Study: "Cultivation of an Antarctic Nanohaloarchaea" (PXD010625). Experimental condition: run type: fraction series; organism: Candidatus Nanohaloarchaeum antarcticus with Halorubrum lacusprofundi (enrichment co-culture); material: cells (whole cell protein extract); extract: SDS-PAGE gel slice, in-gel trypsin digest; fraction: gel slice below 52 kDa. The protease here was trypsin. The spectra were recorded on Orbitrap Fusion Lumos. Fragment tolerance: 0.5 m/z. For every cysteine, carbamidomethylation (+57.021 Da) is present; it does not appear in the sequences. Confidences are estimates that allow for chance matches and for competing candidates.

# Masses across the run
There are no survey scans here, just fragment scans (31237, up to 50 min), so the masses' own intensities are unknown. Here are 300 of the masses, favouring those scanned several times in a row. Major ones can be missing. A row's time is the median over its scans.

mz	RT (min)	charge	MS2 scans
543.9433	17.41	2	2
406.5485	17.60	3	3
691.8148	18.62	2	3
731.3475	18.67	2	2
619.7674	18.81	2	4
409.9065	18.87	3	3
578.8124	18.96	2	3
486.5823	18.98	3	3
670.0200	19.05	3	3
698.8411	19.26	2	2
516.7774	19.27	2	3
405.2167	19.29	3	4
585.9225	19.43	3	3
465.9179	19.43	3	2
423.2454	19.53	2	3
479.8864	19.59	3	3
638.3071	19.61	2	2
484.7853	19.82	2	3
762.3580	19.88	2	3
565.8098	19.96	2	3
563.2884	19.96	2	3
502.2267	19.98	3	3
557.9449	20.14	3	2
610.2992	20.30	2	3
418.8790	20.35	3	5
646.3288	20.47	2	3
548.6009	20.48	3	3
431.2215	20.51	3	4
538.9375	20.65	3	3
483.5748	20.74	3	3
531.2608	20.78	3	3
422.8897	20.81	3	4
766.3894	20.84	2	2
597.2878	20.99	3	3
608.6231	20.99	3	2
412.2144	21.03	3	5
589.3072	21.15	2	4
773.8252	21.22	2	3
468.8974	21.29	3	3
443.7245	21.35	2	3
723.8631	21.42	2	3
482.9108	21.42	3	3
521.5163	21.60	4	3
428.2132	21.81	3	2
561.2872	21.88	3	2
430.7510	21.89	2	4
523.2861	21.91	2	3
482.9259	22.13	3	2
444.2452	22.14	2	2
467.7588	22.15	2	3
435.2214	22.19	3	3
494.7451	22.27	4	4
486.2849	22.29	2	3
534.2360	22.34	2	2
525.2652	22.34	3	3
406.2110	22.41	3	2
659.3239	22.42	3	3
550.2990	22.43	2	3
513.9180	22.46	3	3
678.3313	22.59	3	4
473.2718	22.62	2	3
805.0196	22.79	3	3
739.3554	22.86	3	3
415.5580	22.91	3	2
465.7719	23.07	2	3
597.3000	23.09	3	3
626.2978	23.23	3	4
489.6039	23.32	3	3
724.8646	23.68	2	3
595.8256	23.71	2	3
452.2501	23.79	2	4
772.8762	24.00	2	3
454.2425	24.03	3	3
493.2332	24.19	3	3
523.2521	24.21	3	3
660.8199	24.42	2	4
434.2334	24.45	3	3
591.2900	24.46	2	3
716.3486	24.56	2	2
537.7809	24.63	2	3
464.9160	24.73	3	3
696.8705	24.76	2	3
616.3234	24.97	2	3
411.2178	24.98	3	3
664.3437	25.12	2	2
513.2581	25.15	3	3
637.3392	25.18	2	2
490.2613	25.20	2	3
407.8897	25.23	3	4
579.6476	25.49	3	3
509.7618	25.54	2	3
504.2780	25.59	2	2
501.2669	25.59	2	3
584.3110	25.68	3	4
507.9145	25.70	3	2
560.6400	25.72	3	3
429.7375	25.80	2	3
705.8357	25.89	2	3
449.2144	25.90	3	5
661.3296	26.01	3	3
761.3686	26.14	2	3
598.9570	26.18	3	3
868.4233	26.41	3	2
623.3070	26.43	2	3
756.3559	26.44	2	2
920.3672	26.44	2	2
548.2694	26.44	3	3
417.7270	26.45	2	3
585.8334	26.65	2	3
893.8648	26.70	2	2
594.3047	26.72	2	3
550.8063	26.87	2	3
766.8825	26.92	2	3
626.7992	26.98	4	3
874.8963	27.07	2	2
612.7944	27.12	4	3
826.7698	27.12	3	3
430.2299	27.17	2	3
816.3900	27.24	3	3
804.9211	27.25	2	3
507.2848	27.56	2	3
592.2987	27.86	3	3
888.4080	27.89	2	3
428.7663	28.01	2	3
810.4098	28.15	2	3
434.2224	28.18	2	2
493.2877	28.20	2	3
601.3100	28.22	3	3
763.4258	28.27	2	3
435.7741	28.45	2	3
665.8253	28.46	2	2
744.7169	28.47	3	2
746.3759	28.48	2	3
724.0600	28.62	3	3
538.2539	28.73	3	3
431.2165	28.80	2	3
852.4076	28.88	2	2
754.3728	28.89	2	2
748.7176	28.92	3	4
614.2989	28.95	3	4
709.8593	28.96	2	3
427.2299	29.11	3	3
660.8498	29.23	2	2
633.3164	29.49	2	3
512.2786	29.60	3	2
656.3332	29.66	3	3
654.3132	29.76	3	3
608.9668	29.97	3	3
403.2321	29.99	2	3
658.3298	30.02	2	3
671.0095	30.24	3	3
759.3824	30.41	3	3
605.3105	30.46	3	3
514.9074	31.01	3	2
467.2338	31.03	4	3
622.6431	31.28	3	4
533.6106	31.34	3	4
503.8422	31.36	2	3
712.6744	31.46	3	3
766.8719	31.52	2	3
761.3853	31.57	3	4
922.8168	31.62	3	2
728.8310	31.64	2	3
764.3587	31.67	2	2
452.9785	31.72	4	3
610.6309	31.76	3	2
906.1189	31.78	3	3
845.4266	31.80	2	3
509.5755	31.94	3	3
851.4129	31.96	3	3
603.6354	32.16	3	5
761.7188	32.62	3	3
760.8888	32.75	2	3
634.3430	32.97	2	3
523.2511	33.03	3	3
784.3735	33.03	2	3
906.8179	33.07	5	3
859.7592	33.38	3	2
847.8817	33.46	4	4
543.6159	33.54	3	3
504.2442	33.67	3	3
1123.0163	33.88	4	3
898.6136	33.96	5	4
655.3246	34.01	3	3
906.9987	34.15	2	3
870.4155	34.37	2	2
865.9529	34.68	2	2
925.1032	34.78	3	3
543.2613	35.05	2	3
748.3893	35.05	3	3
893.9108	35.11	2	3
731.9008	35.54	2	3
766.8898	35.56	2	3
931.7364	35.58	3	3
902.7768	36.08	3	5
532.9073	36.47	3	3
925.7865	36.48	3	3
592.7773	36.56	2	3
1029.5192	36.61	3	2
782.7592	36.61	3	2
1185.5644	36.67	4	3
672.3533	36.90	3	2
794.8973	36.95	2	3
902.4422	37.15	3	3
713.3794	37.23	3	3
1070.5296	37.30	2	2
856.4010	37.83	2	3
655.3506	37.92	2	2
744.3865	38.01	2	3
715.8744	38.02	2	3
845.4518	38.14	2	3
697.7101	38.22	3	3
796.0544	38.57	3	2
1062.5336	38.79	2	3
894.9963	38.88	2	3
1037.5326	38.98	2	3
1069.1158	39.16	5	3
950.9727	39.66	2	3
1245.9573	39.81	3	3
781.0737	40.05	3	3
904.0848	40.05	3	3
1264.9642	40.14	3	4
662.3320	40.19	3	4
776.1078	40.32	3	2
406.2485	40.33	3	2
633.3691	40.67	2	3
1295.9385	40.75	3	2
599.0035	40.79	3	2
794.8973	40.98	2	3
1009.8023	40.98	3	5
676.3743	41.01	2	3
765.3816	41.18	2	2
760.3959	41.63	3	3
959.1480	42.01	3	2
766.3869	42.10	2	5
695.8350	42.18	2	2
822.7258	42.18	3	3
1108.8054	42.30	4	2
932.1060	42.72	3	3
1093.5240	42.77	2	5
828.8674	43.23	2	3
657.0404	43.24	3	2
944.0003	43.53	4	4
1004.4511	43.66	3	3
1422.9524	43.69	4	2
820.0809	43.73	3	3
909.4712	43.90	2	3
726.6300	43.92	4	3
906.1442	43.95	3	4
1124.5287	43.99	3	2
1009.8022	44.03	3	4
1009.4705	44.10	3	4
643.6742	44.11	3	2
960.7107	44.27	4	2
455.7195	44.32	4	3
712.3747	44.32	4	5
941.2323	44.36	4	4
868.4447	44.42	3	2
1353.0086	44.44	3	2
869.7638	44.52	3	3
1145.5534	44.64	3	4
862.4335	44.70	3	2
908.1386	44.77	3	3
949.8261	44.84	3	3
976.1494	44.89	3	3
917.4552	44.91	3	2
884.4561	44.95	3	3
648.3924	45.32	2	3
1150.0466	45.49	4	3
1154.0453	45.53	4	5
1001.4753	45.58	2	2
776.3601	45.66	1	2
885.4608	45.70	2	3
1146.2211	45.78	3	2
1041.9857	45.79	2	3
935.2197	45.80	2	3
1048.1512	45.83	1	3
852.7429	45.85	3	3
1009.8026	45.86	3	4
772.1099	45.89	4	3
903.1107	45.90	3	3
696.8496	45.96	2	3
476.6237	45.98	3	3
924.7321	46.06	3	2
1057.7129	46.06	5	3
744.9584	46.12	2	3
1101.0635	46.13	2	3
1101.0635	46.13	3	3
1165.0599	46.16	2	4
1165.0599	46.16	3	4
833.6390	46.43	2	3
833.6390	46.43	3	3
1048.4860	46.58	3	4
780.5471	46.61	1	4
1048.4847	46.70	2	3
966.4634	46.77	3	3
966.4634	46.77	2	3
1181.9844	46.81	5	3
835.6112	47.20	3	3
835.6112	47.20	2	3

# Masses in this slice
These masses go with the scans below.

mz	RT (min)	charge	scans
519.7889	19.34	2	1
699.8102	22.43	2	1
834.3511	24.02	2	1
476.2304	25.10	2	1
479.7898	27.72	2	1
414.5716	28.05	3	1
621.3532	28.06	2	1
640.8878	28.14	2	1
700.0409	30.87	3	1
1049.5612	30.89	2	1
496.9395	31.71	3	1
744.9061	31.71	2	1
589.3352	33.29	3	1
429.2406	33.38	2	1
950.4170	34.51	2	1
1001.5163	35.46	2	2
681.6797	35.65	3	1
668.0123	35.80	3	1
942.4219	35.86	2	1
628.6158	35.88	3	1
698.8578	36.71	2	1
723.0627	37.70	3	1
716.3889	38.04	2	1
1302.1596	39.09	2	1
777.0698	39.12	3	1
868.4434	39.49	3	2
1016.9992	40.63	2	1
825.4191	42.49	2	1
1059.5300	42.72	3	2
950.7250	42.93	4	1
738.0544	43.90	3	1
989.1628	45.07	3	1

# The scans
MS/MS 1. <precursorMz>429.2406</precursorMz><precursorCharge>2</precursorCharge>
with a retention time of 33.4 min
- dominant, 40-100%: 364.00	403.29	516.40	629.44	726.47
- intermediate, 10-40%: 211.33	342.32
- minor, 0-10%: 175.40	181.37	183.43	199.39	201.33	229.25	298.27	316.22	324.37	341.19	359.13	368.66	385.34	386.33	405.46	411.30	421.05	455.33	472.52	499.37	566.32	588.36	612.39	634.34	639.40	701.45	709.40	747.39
Best candidate: MPLLPMR
Certainty: 99%
Ion assignments: y6 726.47, y5 629.44, y4 516.40, y3 403.29, y6++ 364.00, b2-H2O 211.33, b3 342.32, y3-NH3 386.33, b3-H2O 324.37, a2 201.33, y1 175.40, b2 229.25, y6-NH3 709.40, y4-NH3 499.37, b4 455.33, y5-NH3 612.39

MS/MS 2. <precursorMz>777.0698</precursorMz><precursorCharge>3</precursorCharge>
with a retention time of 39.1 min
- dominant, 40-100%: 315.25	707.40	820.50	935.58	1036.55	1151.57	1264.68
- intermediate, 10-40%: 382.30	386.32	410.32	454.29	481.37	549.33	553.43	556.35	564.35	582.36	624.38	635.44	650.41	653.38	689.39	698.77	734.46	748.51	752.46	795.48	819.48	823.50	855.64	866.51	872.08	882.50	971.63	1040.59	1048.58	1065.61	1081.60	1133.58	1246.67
Best candidate: AGAPLATAVANQLDTDLGTYAPAK
Certainty: 99%
Ion assignments: y11 1151.57, y7 707.40, y3 315.25, y10 1036.55, y8 820.50, y12 1264.68, y9 935.58, b9 752.46, y11-H2O 1133.58, b12 or y21++ 1065.61, y4 386.32, b8 653.38, b6 481.37, b5 410.32, b10 823.50, y6 650.41, b7 582.36, b8-H2O 635.44, b9-H2O 734.46, y5 549.33, y12-H2O 1246.67, b7-H2O 564.35, a10 795.48, a5 382.30

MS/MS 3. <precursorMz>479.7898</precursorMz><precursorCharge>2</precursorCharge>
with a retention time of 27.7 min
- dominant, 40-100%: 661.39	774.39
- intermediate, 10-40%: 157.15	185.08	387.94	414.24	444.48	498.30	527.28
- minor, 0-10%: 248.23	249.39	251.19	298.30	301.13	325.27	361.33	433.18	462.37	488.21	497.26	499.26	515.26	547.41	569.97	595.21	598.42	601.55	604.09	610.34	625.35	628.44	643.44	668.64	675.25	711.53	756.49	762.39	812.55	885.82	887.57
Best candidate: no confident match

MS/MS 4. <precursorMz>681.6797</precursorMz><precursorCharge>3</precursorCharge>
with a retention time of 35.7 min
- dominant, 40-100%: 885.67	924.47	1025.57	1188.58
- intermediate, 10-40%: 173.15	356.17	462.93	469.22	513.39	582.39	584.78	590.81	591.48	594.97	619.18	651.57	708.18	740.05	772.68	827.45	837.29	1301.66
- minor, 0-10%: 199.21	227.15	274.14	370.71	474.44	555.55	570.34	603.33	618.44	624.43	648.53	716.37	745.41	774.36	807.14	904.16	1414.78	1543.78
Best candidate: TATPEELLYTPSHEWIR
Certainty: 99%
Ion assignments: y7 924.47, y9 1188.58, y8 1025.57, y14++ 885.67, y10 1301.66, y14+++ 590.81, y7++ 462.93, y12++ 772.68, y10++ 651.57, b2 173.15, y6 827.45, y13++ 837.29, y11++ 708.18, y9++ 594.97, y8++ 513.39, y11 1414.78, y3 474.44, y4 603.33, y5++ 370.71, y12 1543.78, y15+++ 624.43, b3 274.14

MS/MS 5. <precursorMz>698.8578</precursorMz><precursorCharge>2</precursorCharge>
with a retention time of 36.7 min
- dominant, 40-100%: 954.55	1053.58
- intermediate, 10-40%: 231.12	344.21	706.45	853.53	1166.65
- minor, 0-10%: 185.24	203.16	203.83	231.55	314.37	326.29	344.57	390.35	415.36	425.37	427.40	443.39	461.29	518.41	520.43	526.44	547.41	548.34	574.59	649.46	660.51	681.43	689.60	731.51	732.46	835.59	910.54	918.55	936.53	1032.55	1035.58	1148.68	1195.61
Best candidate: TELVTFGETMLR
Certainty: 99%
Ion assignments: y8 954.55, y9 1053.58, y7 853.53, y10 1166.65, y6 706.45, b3 344.21, b2 231.12, y4 520.43, y5 649.46, a2 203.16, b4 443.39, y8-H2O 936.53, y9-H2O 1035.58, a4 415.36, y7-H2O 835.59, b5-H2O 526.44, b3-H2O 326.29, y10-H2O 1148.68, b4-H2O 425.37

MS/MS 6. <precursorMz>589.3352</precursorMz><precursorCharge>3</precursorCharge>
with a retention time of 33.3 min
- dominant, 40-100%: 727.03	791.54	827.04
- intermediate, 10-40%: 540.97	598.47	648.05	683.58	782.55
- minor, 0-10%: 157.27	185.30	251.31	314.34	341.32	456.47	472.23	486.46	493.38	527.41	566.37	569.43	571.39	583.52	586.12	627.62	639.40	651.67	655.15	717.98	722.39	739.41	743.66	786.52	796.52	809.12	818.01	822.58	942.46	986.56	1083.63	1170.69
Best candidate: LAESAVDGAINRIPALR
Certainty: 99%
Ion assignments: y15++ 791.54, y14++ 727.03, y16++ 827.04, y10++ 540.97, y12++ 648.05, y13++ 683.58, y11++ 598.47, y15-H2O++ 782.55, b2 185.30, y16-H2O++ 818.01, y14-H2O++ 717.98, y4 456.47, y5 569.43, b5 472.23, prec-H2O+++ 583.52, y7-NH3 822.58, b3 314.34, y3-H2O 341.32, b6 571.39

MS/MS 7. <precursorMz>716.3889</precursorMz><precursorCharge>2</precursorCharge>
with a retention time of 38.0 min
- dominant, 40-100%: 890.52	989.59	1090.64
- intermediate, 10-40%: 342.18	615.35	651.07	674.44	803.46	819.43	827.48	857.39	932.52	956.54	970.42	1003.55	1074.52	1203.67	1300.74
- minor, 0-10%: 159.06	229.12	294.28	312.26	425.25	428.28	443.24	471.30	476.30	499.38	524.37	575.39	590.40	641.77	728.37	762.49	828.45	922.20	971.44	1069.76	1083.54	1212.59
Best candidate: MPITVSEVVLMGR
Certainty: 99%
Ion assignments: y10 1090.64, y8 890.52, y9 989.59, y11 1203.67, b8 857.39, b9 956.54, y12++ 651.07, y7 803.46, b3 342.18, y12 1300.74, y6 674.44, b4-H2O 425.25, y5 575.39, b4 443.24, y4 476.30, b2 229.12, b10 1069.76, b5-H2O 524.37

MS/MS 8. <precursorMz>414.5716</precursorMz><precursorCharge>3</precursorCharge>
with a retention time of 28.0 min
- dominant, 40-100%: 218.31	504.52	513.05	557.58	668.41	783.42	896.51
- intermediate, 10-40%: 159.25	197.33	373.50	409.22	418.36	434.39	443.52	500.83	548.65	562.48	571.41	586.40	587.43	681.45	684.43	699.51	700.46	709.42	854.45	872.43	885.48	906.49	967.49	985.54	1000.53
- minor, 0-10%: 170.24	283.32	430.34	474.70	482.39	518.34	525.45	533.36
Best candidate: KLDWLRPDAK
Certainty: 99%
Ion assignments: y9++ 557.58, y2 218.31, b8++ 513.05, y8++ 500.83, y6 699.51, y8 1000.53, y7++ 443.52, y7 885.48, y7-H2O++ 434.39, y6 13C 700.46, imm. W 159.25, y5 586.40, b9++ or y9-H2O++ 548.65, y4 430.34, b4-H2O 525.45

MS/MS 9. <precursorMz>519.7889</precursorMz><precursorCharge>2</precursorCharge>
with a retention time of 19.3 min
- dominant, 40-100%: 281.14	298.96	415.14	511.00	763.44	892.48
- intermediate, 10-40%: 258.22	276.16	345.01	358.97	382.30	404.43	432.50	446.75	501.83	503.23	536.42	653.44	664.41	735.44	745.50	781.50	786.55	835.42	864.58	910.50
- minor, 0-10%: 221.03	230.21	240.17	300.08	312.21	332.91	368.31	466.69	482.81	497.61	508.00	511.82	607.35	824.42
Best candidate: no reliable match

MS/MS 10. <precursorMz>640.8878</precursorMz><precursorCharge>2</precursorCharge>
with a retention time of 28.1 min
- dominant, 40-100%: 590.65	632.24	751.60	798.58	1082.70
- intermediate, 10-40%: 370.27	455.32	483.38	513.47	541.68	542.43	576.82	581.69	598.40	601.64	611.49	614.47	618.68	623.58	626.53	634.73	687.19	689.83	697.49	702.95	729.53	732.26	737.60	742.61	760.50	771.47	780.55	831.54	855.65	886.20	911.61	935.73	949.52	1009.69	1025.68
Best candidate: TPGNITAIRPLK
Certainty: 99%
Ion assignments: y7 798.58, y11++ 590.65, prec-H2O++ 632.24, y10 1082.70, y8 911.61, y6 697.49, y5 626.53, b5 483.38, y9 1025.68, y4 or y9++ 513.47, b4 370.27, a5 455.32, y7-H2O 780.55

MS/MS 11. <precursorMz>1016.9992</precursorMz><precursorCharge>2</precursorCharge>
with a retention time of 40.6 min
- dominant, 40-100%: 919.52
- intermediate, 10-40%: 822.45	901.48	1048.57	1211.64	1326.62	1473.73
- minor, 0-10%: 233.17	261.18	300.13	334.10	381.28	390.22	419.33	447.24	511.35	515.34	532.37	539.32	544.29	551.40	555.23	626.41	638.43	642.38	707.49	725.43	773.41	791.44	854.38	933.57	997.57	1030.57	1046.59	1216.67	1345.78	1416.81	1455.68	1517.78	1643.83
Best candidate: LFEGIFDYEPPSSGISFK
Certainty: 99%
Ion assignments: y9 919.52, y13 1473.73, y12 1326.62, y11 or b10 1211.64, y10 1048.57, b7 or y8 822.45, y9-H2O 901.48, b4 447.24, y10-H2O 1030.57, a5 532.37, b2 261.18, a2 233.17, y5 551.40, y6 638.43, y15 1643.83, y7 725.43, y13-H2O 1455.68, a4 419.33, y3 381.28, b3 390.22

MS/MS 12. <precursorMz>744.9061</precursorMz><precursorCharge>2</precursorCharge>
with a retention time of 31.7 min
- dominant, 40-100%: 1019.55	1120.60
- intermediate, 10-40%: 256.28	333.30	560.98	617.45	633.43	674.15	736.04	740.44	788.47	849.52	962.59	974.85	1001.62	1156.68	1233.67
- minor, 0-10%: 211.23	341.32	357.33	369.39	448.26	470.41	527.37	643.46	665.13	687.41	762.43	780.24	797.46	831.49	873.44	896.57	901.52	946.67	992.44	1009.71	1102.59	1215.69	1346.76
Best candidate: AALLTGLSEGKDWK
Certainty: 99%
Ion assignments: y10 1120.60, y9 1019.55, y11 1233.67, y7 849.52, b3 256.28, b12 1156.68, y8 962.59, y2 333.30, y5 633.43, y11++ 617.45, y12++ 674.15, y9-H2O 1001.62, y10++ 560.98, prec-H2O++ 736.04, y6 762.43, y10-H2O 1102.59, y11-H2O 1215.69, b4 369.39, b10-NH3 896.57, b6 527.37, b5 470.41, y12 1346.76, y12-H2O++ 665.13, y7-H2O 831.49, y3 448.26, a4 341.32

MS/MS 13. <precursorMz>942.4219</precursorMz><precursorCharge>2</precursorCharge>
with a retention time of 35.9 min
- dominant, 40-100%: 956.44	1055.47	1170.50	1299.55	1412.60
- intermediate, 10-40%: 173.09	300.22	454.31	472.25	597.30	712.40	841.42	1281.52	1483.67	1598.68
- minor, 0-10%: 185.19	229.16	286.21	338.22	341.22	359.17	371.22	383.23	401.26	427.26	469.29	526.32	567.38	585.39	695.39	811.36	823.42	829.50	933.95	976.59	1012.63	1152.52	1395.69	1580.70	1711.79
Best candidate: TALDALEDVDEDAGMYR
Certainty: 99%
Ion assignments: y11 1299.55, y10 1170.50, y12 1412.60, y9 1055.47, y8 956.44, y5 597.30, y13 1483.67, y14 1598.68, y7 841.42, y11-H2O 1281.52, y6 712.40, b5-H2O 454.31, b2 173.09, b5 472.25, b4 401.26, y4 526.32, b4-H2O 383.23, y15 1711.79, y10-H2O 1152.52, y3 469.29, b6 585.39, b3 286.21, y7-H2O 823.42, y14-H2O 1580.70, y2 338.22, b6-H2O 567.38, b8-H2O 811.36, y6-NH3 695.39, b8 829.50, y12-NH3 1395.69

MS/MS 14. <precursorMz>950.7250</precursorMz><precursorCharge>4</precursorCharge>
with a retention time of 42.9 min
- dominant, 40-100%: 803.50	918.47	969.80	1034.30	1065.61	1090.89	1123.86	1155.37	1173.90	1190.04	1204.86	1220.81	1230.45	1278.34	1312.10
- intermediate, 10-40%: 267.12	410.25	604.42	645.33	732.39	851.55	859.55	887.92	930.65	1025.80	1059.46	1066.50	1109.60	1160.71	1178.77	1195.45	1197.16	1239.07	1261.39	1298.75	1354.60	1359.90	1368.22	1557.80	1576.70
Best candidate: VDPSIRPAEETQVSFDFREAALYLFDAQTGDALK
Certainty: 90%
Ion assignments: b23++ 1312.10, b22++ 1230.45, y10 1065.61, b21++ 1173.90, y9 918.47, y21++ 1190.04, y8 803.50, b24++ 1368.22, b11 1195.45, y10 13C 1066.50, y11 1178.77, y28-H2O++ 1557.80, y7 732.39, y22++ 1239.07, y6 604.42

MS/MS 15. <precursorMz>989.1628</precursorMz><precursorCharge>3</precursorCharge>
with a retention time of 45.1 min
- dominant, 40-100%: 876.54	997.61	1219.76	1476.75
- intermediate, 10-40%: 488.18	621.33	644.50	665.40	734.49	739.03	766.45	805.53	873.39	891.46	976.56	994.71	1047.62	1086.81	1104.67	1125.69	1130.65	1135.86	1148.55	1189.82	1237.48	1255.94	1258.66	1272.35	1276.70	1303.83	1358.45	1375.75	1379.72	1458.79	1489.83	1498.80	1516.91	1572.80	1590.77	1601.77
Best candidate: GLDLEHTPLATQVNPCDDLAALFDALR
Certainty: 99%
Ion assignments: y13 1476.75, y11 or y22++ 1219.76, y8 876.54, y14 1590.77, y13++ 739.03, b7 766.45, b10 1047.62, b14 1489.83, y7 805.53, y10 1104.67, b12 1276.70, y12 1379.72, b9 976.56, y6 734.49, y5 621.33, b13 1375.75, y13-H2O 1458.79, b11 1148.55, b11-H2O 1130.65, b12-H2O 1258.66, y14-H2O 1572.80, b6 665.40

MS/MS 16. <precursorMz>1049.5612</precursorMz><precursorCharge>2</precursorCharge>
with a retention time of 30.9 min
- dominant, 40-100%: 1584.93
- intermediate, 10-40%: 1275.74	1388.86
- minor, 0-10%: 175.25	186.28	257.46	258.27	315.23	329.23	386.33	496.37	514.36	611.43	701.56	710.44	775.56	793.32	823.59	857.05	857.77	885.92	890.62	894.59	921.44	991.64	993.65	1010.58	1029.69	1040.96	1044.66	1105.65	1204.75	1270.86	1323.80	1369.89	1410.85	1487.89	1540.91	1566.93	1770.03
Best candidate: AADAGKPVLAVNTDTVTAIDR
Certainty: 99%
Ion assignments: y15 1584.93, y12 1275.74, y13 1388.86, y11 1204.75, y10 1105.65, y7 775.56, b3 258.27, y15-H2O 1566.93, y14 1487.89, y9 991.64, y18++ 921.44, b6 514.36, b4 329.23, y17 1770.03, b9 823.59, b8 710.44, b10 894.59, b6-H2O 496.37, y8 890.62, b7 611.43, y1 175.25, b11 993.65, b14 1323.80

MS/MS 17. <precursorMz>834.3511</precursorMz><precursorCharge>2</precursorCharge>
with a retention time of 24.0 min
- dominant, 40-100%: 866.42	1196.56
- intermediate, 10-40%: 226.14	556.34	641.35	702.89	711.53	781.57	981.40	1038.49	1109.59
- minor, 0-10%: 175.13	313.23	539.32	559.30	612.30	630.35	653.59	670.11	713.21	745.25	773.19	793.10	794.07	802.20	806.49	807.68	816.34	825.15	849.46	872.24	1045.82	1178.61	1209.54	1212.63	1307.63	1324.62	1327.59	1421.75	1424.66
Best candidate: MDPQSAGDPQSTYDR
Certainty: 99%
Ion assignments: y7 866.42, y11 1196.56, y9 1038.49, y13++ 711.53, y8 981.40, y10 1109.59, y5 641.35, prec-H2O++ 825.15, b8 802.20, y12-NH3 1307.63, y12 1324.62, y13 1421.75, y7-NH3 849.46, b5 559.30, y11-H2O 1178.61, b6-H2O 612.30, y1 175.13, b6 630.35

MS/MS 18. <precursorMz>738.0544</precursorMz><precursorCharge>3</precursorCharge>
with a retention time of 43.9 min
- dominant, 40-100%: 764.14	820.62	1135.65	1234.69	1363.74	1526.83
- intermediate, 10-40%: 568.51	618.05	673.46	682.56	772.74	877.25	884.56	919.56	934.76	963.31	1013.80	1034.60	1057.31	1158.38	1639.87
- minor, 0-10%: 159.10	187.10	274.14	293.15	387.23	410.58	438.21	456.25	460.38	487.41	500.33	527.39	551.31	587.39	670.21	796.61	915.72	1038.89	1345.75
Best candidate: VSTGDLLYEVTDVFGELKAR
Certainty: 99%
Ion assignments: y14++ or y7 820.62, y10 1135.65, y13++ 764.14, y13 1526.83, y12 1363.74, y11 1234.69, y6 673.46, y9 1034.60, y19++ 1057.31, y18++ 1013.80, y17++ 963.31, y12++ 682.56, y8 919.56, y15++ 877.25, y11++ 618.05, y10++ 568.51, y16++ 934.76, y14 1639.87, y8++ or b5 460.38, y7++ 410.58, y4 487.41, a2 159.10, b2 187.10, y12-H2O 1345.75

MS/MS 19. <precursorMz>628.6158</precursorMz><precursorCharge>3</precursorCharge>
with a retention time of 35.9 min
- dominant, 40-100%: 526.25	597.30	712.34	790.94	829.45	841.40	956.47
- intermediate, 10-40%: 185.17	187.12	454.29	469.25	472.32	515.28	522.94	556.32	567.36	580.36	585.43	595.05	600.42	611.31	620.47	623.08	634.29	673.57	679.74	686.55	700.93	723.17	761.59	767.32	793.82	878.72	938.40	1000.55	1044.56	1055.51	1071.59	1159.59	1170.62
The same neutral mass as scan 13, in a different charge state and at about the same time. The peaks in common include scan 13's y3, y4, y5, y6, y7, y8, y9 and y10.
Best candidate: TALDALEDVDEDAGMYR
Certainty: 99%
Ion assignments: y8 956.47, y4 526.25, y5 597.30, y6 712.34, y7 841.40, b8 829.45, b6 585.43, b5 472.32, y8-H2O 938.40, y5-NH3 580.36, y3 469.25, y10 1170.62, y9 1055.51, b13++ 679.74, b6-H2O 567.36, b5-H2O 454.29

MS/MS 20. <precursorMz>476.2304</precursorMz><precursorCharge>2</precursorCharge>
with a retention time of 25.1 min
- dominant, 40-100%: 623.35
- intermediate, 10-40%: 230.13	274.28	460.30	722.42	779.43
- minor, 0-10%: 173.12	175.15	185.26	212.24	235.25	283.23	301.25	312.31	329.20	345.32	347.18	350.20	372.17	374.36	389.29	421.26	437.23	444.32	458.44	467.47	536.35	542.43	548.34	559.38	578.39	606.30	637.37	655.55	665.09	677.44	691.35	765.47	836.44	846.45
Best candidate: DGGVYADVR
Certainty: 99%
Ion assignments: y5 623.35, y2 274.28, b3 230.13, y4 460.30, y6 722.42, y7 779.43, a4 301.25, b4 329.20, y3 389.29, b2 173.12, y5++ 312.31, y1 175.15, y5-NH3 606.30

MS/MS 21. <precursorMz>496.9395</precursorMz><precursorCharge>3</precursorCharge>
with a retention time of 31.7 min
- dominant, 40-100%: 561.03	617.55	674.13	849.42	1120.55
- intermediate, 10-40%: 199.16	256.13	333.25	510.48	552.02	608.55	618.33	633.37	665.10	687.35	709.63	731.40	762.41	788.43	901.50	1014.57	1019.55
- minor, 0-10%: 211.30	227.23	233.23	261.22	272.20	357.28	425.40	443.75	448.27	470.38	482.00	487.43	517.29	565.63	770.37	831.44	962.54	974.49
Same neutral mass as scan 12, in a different charge state and at about the same time. Shared peaks include that scan's y6, y7, y8, y9, y10, y10++, y11++ and y12++.
Best candidate: AALLTGLSEGKDWK
Certainty: 99%
Ion assignments: y10++ 561.03, y11++ 617.55, y7 849.42, y12++ 674.13, y10 1120.55, y2 333.25, y9 1019.55, y9++ 510.48, b3 256.13, y11-H2O++ 608.55, y5 633.37, y6 762.41, y12-H2O++ 665.10, y13++ 709.63, y10-H2O++ 552.02, y8 962.54, y8++ 482.00, y7++ 425.40, b5 470.38, y3 448.27, y7-H2O 831.44

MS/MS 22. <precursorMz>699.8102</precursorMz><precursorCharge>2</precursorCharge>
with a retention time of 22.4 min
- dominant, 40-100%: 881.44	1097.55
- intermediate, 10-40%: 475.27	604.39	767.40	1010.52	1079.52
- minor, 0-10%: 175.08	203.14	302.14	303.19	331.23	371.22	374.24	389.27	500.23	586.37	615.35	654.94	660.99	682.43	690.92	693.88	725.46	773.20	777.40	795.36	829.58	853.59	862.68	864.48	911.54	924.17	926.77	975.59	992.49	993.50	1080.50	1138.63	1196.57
Best candidate: SDVSENYETAQR
Certainty: 99%
Ion assignments: y9 1097.55, y7 881.44, y8 1010.52, y6 767.40, y5 604.39, y4 475.27, y9-H2O or b10-NH3 1079.52, y10 1196.57, y8-H2O 992.49, b3 302.14, y7-NH3 864.48, b2 203.14, y3 374.24, b4-H2O 371.22, prec-H2O++ 690.92, b5-H2O 500.23, b4 389.27, y5-H2O 586.37, b6-NH3 615.35, b7-H2O 777.40, b7 795.36, y2 303.19

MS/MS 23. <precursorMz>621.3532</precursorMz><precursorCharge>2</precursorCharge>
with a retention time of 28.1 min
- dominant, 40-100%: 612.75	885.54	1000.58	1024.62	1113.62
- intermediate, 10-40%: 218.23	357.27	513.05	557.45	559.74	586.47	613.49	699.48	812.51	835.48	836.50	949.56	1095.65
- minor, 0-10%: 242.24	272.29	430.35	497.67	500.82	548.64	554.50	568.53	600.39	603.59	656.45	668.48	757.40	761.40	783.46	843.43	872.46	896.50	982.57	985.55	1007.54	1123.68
Same neutral mass as scan 8, at another charge and at about the same time. Recurring here: scan 8's y2, y4, y5, y6, y7, y8, y8++ and y9++.
Best candidate: KLDWLRPDAK
Certainty: 99%
Ion assignments: y8 1000.58, y9 1113.62, b8 1024.62, y7 885.54, prec-H2O++ 612.75, y9++ 557.45, y6 699.48, y2 218.23, b8++ 513.05, b9 1095.65, b6 812.51, y5 586.47, b3 357.27, b9++ or y9-H2O++ 548.64, y8-H2O 982.57, y4 430.35, b8-NH3 1007.54, y8++ 500.82, b5 656.45, b2 242.24

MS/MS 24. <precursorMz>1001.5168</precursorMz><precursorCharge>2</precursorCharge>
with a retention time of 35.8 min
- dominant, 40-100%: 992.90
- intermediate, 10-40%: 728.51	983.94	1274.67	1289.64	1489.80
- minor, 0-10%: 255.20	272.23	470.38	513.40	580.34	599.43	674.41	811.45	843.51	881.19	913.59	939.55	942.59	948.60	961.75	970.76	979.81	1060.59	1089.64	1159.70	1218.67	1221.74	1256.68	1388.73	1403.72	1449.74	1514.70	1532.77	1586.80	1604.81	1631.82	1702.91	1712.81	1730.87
Best candidate: QIRDTVAEFVDEEVVPR
Certainty: 99%
Ion assignments: prec-H2O++ 992.90, b11 1274.67, y6 728.51, y11 1289.64, y13 1489.80, y14 1604.81, y9 1089.64, b13 1532.77, b15 1730.87, b11-H2O 1256.68, b8 913.59, y10 1218.67, y12 1388.73, y4 470.38, y5 599.43, b10 1159.70, a15 1702.91, b12 1403.72, b9 1060.59, y2 272.23, b14 1631.82, y14-H2O 1586.80, b4 513.40, y2-NH3 255.20, b13-H2O 1514.70, y15++ 881.19, b15-H2O 1712.81, y8 942.59, y7 843.51, b10++ 580.34

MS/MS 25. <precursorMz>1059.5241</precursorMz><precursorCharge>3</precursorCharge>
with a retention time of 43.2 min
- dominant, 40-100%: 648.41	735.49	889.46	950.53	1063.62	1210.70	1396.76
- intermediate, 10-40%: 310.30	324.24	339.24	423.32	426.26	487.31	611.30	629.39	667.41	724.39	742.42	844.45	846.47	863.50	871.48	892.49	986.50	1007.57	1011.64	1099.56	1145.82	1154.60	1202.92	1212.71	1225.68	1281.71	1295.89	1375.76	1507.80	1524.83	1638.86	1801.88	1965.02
Best candidate: GGAEGGAELFPILYYNQDAFLSQSPQLYK
Certainty: 99%
Ion assignments: y8 950.53, y5 648.41, y9 1063.62, y10 1210.70, y6 735.49, b10 889.46, y12 1396.76, y11 1281.71, b9 742.42, b12 1099.56, y7 863.50, b10-H2O 871.48, b13 1212.71, y14 1638.86, b14 1375.76, y7-NH3 846.47, b9-H2O 724.39, y15 1801.88, y3 423.32, b8 629.39, y15-H2O++ 892.49, y13-NH3 1507.80, y16 1965.02, b8-H2O 611.30, b11 986.50, y2 310.30, y13 1524.83

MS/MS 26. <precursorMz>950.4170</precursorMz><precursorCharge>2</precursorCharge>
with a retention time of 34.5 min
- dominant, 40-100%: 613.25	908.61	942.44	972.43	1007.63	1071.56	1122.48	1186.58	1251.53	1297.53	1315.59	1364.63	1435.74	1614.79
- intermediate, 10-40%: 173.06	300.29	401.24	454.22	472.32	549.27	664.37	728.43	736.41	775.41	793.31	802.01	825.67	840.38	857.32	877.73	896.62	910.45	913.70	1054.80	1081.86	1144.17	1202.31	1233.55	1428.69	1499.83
Compared with scan 13, this peptide measures about 15.99 Da heavier. The peaks in common include that scan's b2, b4 and b5. Moved by the same mass: scan 13's y5 to 613.25, y6 to 728.43, y7 to 857.32, y8 to 972.43, y9 to 1071.56.
Best candidate: TALDALEDVDEDAGM(ox)YR
Certainty: 99%
Ion assignments: y10 1186.58, y11 1315.59, y8 972.43, y9 1071.56, y14 1614.79, y5 613.25, y12 1428.69, y6 728.43, y13 1499.83, b5 472.32, y7 857.32, b4 401.24, b2 173.06, b9-H2O 910.45, y7-NH3 840.38, b5-H2O 454.22

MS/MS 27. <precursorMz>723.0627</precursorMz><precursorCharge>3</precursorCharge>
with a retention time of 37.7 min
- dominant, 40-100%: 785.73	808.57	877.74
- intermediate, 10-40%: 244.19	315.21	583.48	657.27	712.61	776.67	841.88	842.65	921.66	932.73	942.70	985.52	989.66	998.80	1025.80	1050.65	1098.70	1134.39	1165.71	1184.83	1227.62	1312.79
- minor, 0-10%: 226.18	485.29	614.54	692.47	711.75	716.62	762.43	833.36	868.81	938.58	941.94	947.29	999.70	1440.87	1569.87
Best candidate: GINEALEQFDEIPK(me)PVVVR
Certainty: 65%
Also possible: GINEALEQFDEIPKPVVVR(me) (prob. 10%); something unlisted (prob. 25%)
The site of the modification is ambiguous.
Ion assignments for the first candidate: y7 808.57, y15++ 877.74, y13++ 785.73, y10++ 583.48, y11 1312.79, y14++ 841.88, y10 1165.71, y8 921.66, y9 1050.65, y13-H2O++ 776.67, y11++ 657.27, b9-NH3 985.52, b17++ 947.29, b17-H2O++ 938.58, y12 1440.87, y16++ 941.94, b5 485.29, y13 1569.87

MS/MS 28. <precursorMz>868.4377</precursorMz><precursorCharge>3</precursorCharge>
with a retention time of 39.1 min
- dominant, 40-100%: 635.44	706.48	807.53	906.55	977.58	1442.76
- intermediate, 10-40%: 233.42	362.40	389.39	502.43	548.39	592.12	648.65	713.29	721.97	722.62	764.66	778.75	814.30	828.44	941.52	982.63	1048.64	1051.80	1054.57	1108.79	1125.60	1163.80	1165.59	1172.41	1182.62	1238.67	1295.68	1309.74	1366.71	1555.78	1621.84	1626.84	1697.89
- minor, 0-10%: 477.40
Best candidate: FIQLLDDHPTFDLAAVTASADSAGK
Certainty: 99%
Ion assignments: y9 807.53, b12 1442.76, y8 706.48, y10 906.55, y11 977.58, y7 635.44, b15 1697.89, y12 1048.64, y17 1621.84, b14 1626.84, b3 389.39, a2 233.42, b13 1555.78, b12++ 721.97, y6 548.39, y21++ 1051.80, y23++ 1172.41, y4 362.40, b13++ 778.75, b7-NH3 828.44, b14++ 814.30, b11-H2O 1309.74, b4 502.43, b8 982.63, y5 477.40

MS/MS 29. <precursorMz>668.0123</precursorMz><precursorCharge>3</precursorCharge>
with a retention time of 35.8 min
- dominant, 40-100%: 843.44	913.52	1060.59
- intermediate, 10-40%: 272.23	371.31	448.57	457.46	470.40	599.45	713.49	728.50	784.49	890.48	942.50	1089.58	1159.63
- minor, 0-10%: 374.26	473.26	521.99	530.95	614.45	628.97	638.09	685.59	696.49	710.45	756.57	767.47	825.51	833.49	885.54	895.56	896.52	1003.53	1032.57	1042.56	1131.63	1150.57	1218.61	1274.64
Same neutral mass as scan 24, in a different charge state and at about the same time. Shared peaks include that scan's y2, y4, y5, y6, y7, y8, y9 and y10.
Best candidate: QIRDTVAEFVDEEVVPR
Certainty: 99%
Ion assignments: y7 843.44, b8 913.52, b9 1060.59, y8 942.50, y6 728.50, b7 784.49, y5 599.45, y4 470.40, b6 713.49, y9 1089.58, y2 272.23, b10 1159.63, b8++ 457.46, y3 371.31, b8-H2O++ 448.57, b8-NH3 896.52, a9 1032.57, y7-H2O 825.51, b11 1274.64, b9++ 530.95, y6-H2O 710.45, b9-H2O++ 521.99, b9-H2O 1042.56, b11-H2O++ 628.97, y10 1218.61, a7 756.57, b11++ 638.09, b5 614.45, b6-NH3 696.49, b8-H2O 895.56

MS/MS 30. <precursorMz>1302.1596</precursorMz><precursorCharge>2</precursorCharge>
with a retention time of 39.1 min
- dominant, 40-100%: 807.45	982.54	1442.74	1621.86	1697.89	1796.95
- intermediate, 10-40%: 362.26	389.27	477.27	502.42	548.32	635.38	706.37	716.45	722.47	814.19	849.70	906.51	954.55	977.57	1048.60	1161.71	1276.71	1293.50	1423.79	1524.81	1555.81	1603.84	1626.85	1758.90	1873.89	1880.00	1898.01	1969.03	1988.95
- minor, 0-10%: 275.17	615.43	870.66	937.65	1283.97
The same neutral mass as scan 28, at another charge and at about the same time. The peaks in common include scan 28's y6, y7, y8, y9, y10, y11, y12 and y17.
Best candidate: FIQLLDDHPTFDLAAVTASADSAGK
Certainty: 90%
Ion assignments: y17 1621.86, b8 982.54, y9 807.45, b15 1697.89, b16 1796.95, b12 1442.74, b14 1626.85, a8 954.55, b3 389.27, y7 635.38, y13 1161.71, prec-H2O++ 1293.50, b13 1555.81, y8 706.37, y11 977.57, y4 362.26, y10 906.51, b4 502.42, y18 1758.90, y5 477.27, y20 1988.95, y12 1048.60, b18 1969.03, y6 548.32, y14 1276.71, b14++ 814.19, y15 1423.79, y17-H2O 1603.84, y16 1524.81, b17-H2O 1880.00, b17 1898.01, y19 1873.89, b15++ 849.70, b5 615.43, y3 275.17, y19++ 937.65

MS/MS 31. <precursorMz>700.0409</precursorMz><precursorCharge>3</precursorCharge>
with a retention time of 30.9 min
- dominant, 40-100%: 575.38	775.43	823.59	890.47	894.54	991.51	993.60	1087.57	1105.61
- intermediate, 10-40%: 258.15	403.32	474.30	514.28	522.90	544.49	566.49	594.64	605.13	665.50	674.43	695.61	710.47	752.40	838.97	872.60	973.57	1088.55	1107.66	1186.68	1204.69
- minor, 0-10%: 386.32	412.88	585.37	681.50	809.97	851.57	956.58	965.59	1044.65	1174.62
The same neutral mass as scan 16, in a different charge state and at about the same time. Recurring here: that scan's b9, b10, b11, y7, y8, y9, y10 and y11.
Best candidate: AADAGKPVLAVNTDTVTAIDR
Certainty: 99%
Ion assignments: b10 894.54, y10 1105.61, y8 890.47, y7 775.43, y5 575.38, b11 993.60, y9 991.51, b9 823.59, y6 674.43, y4 474.30, b8 710.47, b6 514.28, y10-H2O++ 544.49, y11-H2O 1186.68, y9-H2O 973.57, y3 403.32, b13++ 605.13, y11 1204.69, b3 258.15, b12 1107.66, b5 or y3-NH3 386.32

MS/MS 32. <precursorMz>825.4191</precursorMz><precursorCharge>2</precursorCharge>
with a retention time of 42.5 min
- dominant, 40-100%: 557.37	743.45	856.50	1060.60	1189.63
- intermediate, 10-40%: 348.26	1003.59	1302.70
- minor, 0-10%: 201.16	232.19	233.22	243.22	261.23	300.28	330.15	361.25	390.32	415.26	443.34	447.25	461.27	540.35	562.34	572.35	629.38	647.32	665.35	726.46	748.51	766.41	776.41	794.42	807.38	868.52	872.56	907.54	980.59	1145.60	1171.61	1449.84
Best candidate: EAFLEGFIWPVEGR
Certainty: 99%
Ion assignments: y9 1060.60, y10 1189.63, y6 743.45, y5 557.37, y7 856.50, y11 1302.70, y8 1003.59, b3 348.26, b2 201.16, y10-H2O 1171.61, b7 794.42, b3-H2O 330.15, y2 232.19, b6-H2O 629.38, y5-NH3 540.35, y12 1449.84, y6-NH3 726.46, b6 647.32, a7 766.41, b4 461.27, b5-H2O 572.35, y3 361.25, b8 907.54, b7-H2O 776.41, a5 562.34

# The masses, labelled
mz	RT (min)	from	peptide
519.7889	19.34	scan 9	unlabelled
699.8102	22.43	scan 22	SDVSENYETAQR
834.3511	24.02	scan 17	MDPQSAGDPQSTYDR
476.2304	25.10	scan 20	DGGVYADVR
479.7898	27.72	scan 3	unlabelled
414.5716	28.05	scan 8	KLDWLRPDAK
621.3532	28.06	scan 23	KLDWLRPDAK
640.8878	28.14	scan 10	TPGNITAIRPLK
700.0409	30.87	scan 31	AADAGKPVLAVNTDTVTAIDR
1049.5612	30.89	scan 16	AADAGKPVLAVNTDTVTAIDR
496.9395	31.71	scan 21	AALLTGLSEGKDWK
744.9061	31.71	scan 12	AALLTGLSEGKDWK
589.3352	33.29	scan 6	LAESAVDGAINRIPALR
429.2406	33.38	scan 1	MPLLPMR
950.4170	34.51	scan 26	TALDALEDVDEDAGM(ox)YR
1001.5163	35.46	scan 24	QIRDTVAEFVDEEVVPR
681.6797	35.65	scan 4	TATPEELLYTPSHEWIR
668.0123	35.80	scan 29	QIRDTVAEFVDEEVVPR
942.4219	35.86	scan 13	TALDALEDVDEDAGMYR
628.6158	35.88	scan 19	TALDALEDVDEDAGMYR
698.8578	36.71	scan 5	TELVTFGETMLR
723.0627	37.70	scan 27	GINEALEQFDEIPK(me)PVVVR (uncertain)
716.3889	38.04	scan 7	MPITVSEVVLMGR
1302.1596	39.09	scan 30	FIQLLDDHPTFDLAAVTASADSAGK
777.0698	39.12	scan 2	AGAPLATAVANQLDTDLGTYAPAK
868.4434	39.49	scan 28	FIQLLDDHPTFDLAAVTASADSAGK
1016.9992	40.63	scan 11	LFEGIFDYEPPSSGISFK
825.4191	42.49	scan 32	EAFLEGFIWPVEGR
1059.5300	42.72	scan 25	GGAEGGAELFPILYYNQDAFLSQSPQLYK
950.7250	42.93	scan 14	VDPSIRPAEETQVSFDFREAALYLFDAQTGDALK
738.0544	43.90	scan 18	VSTGDLLYEVTDVFGELKAR
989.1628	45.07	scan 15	GLDLEHTPLATQVNPCDDLAALFDALR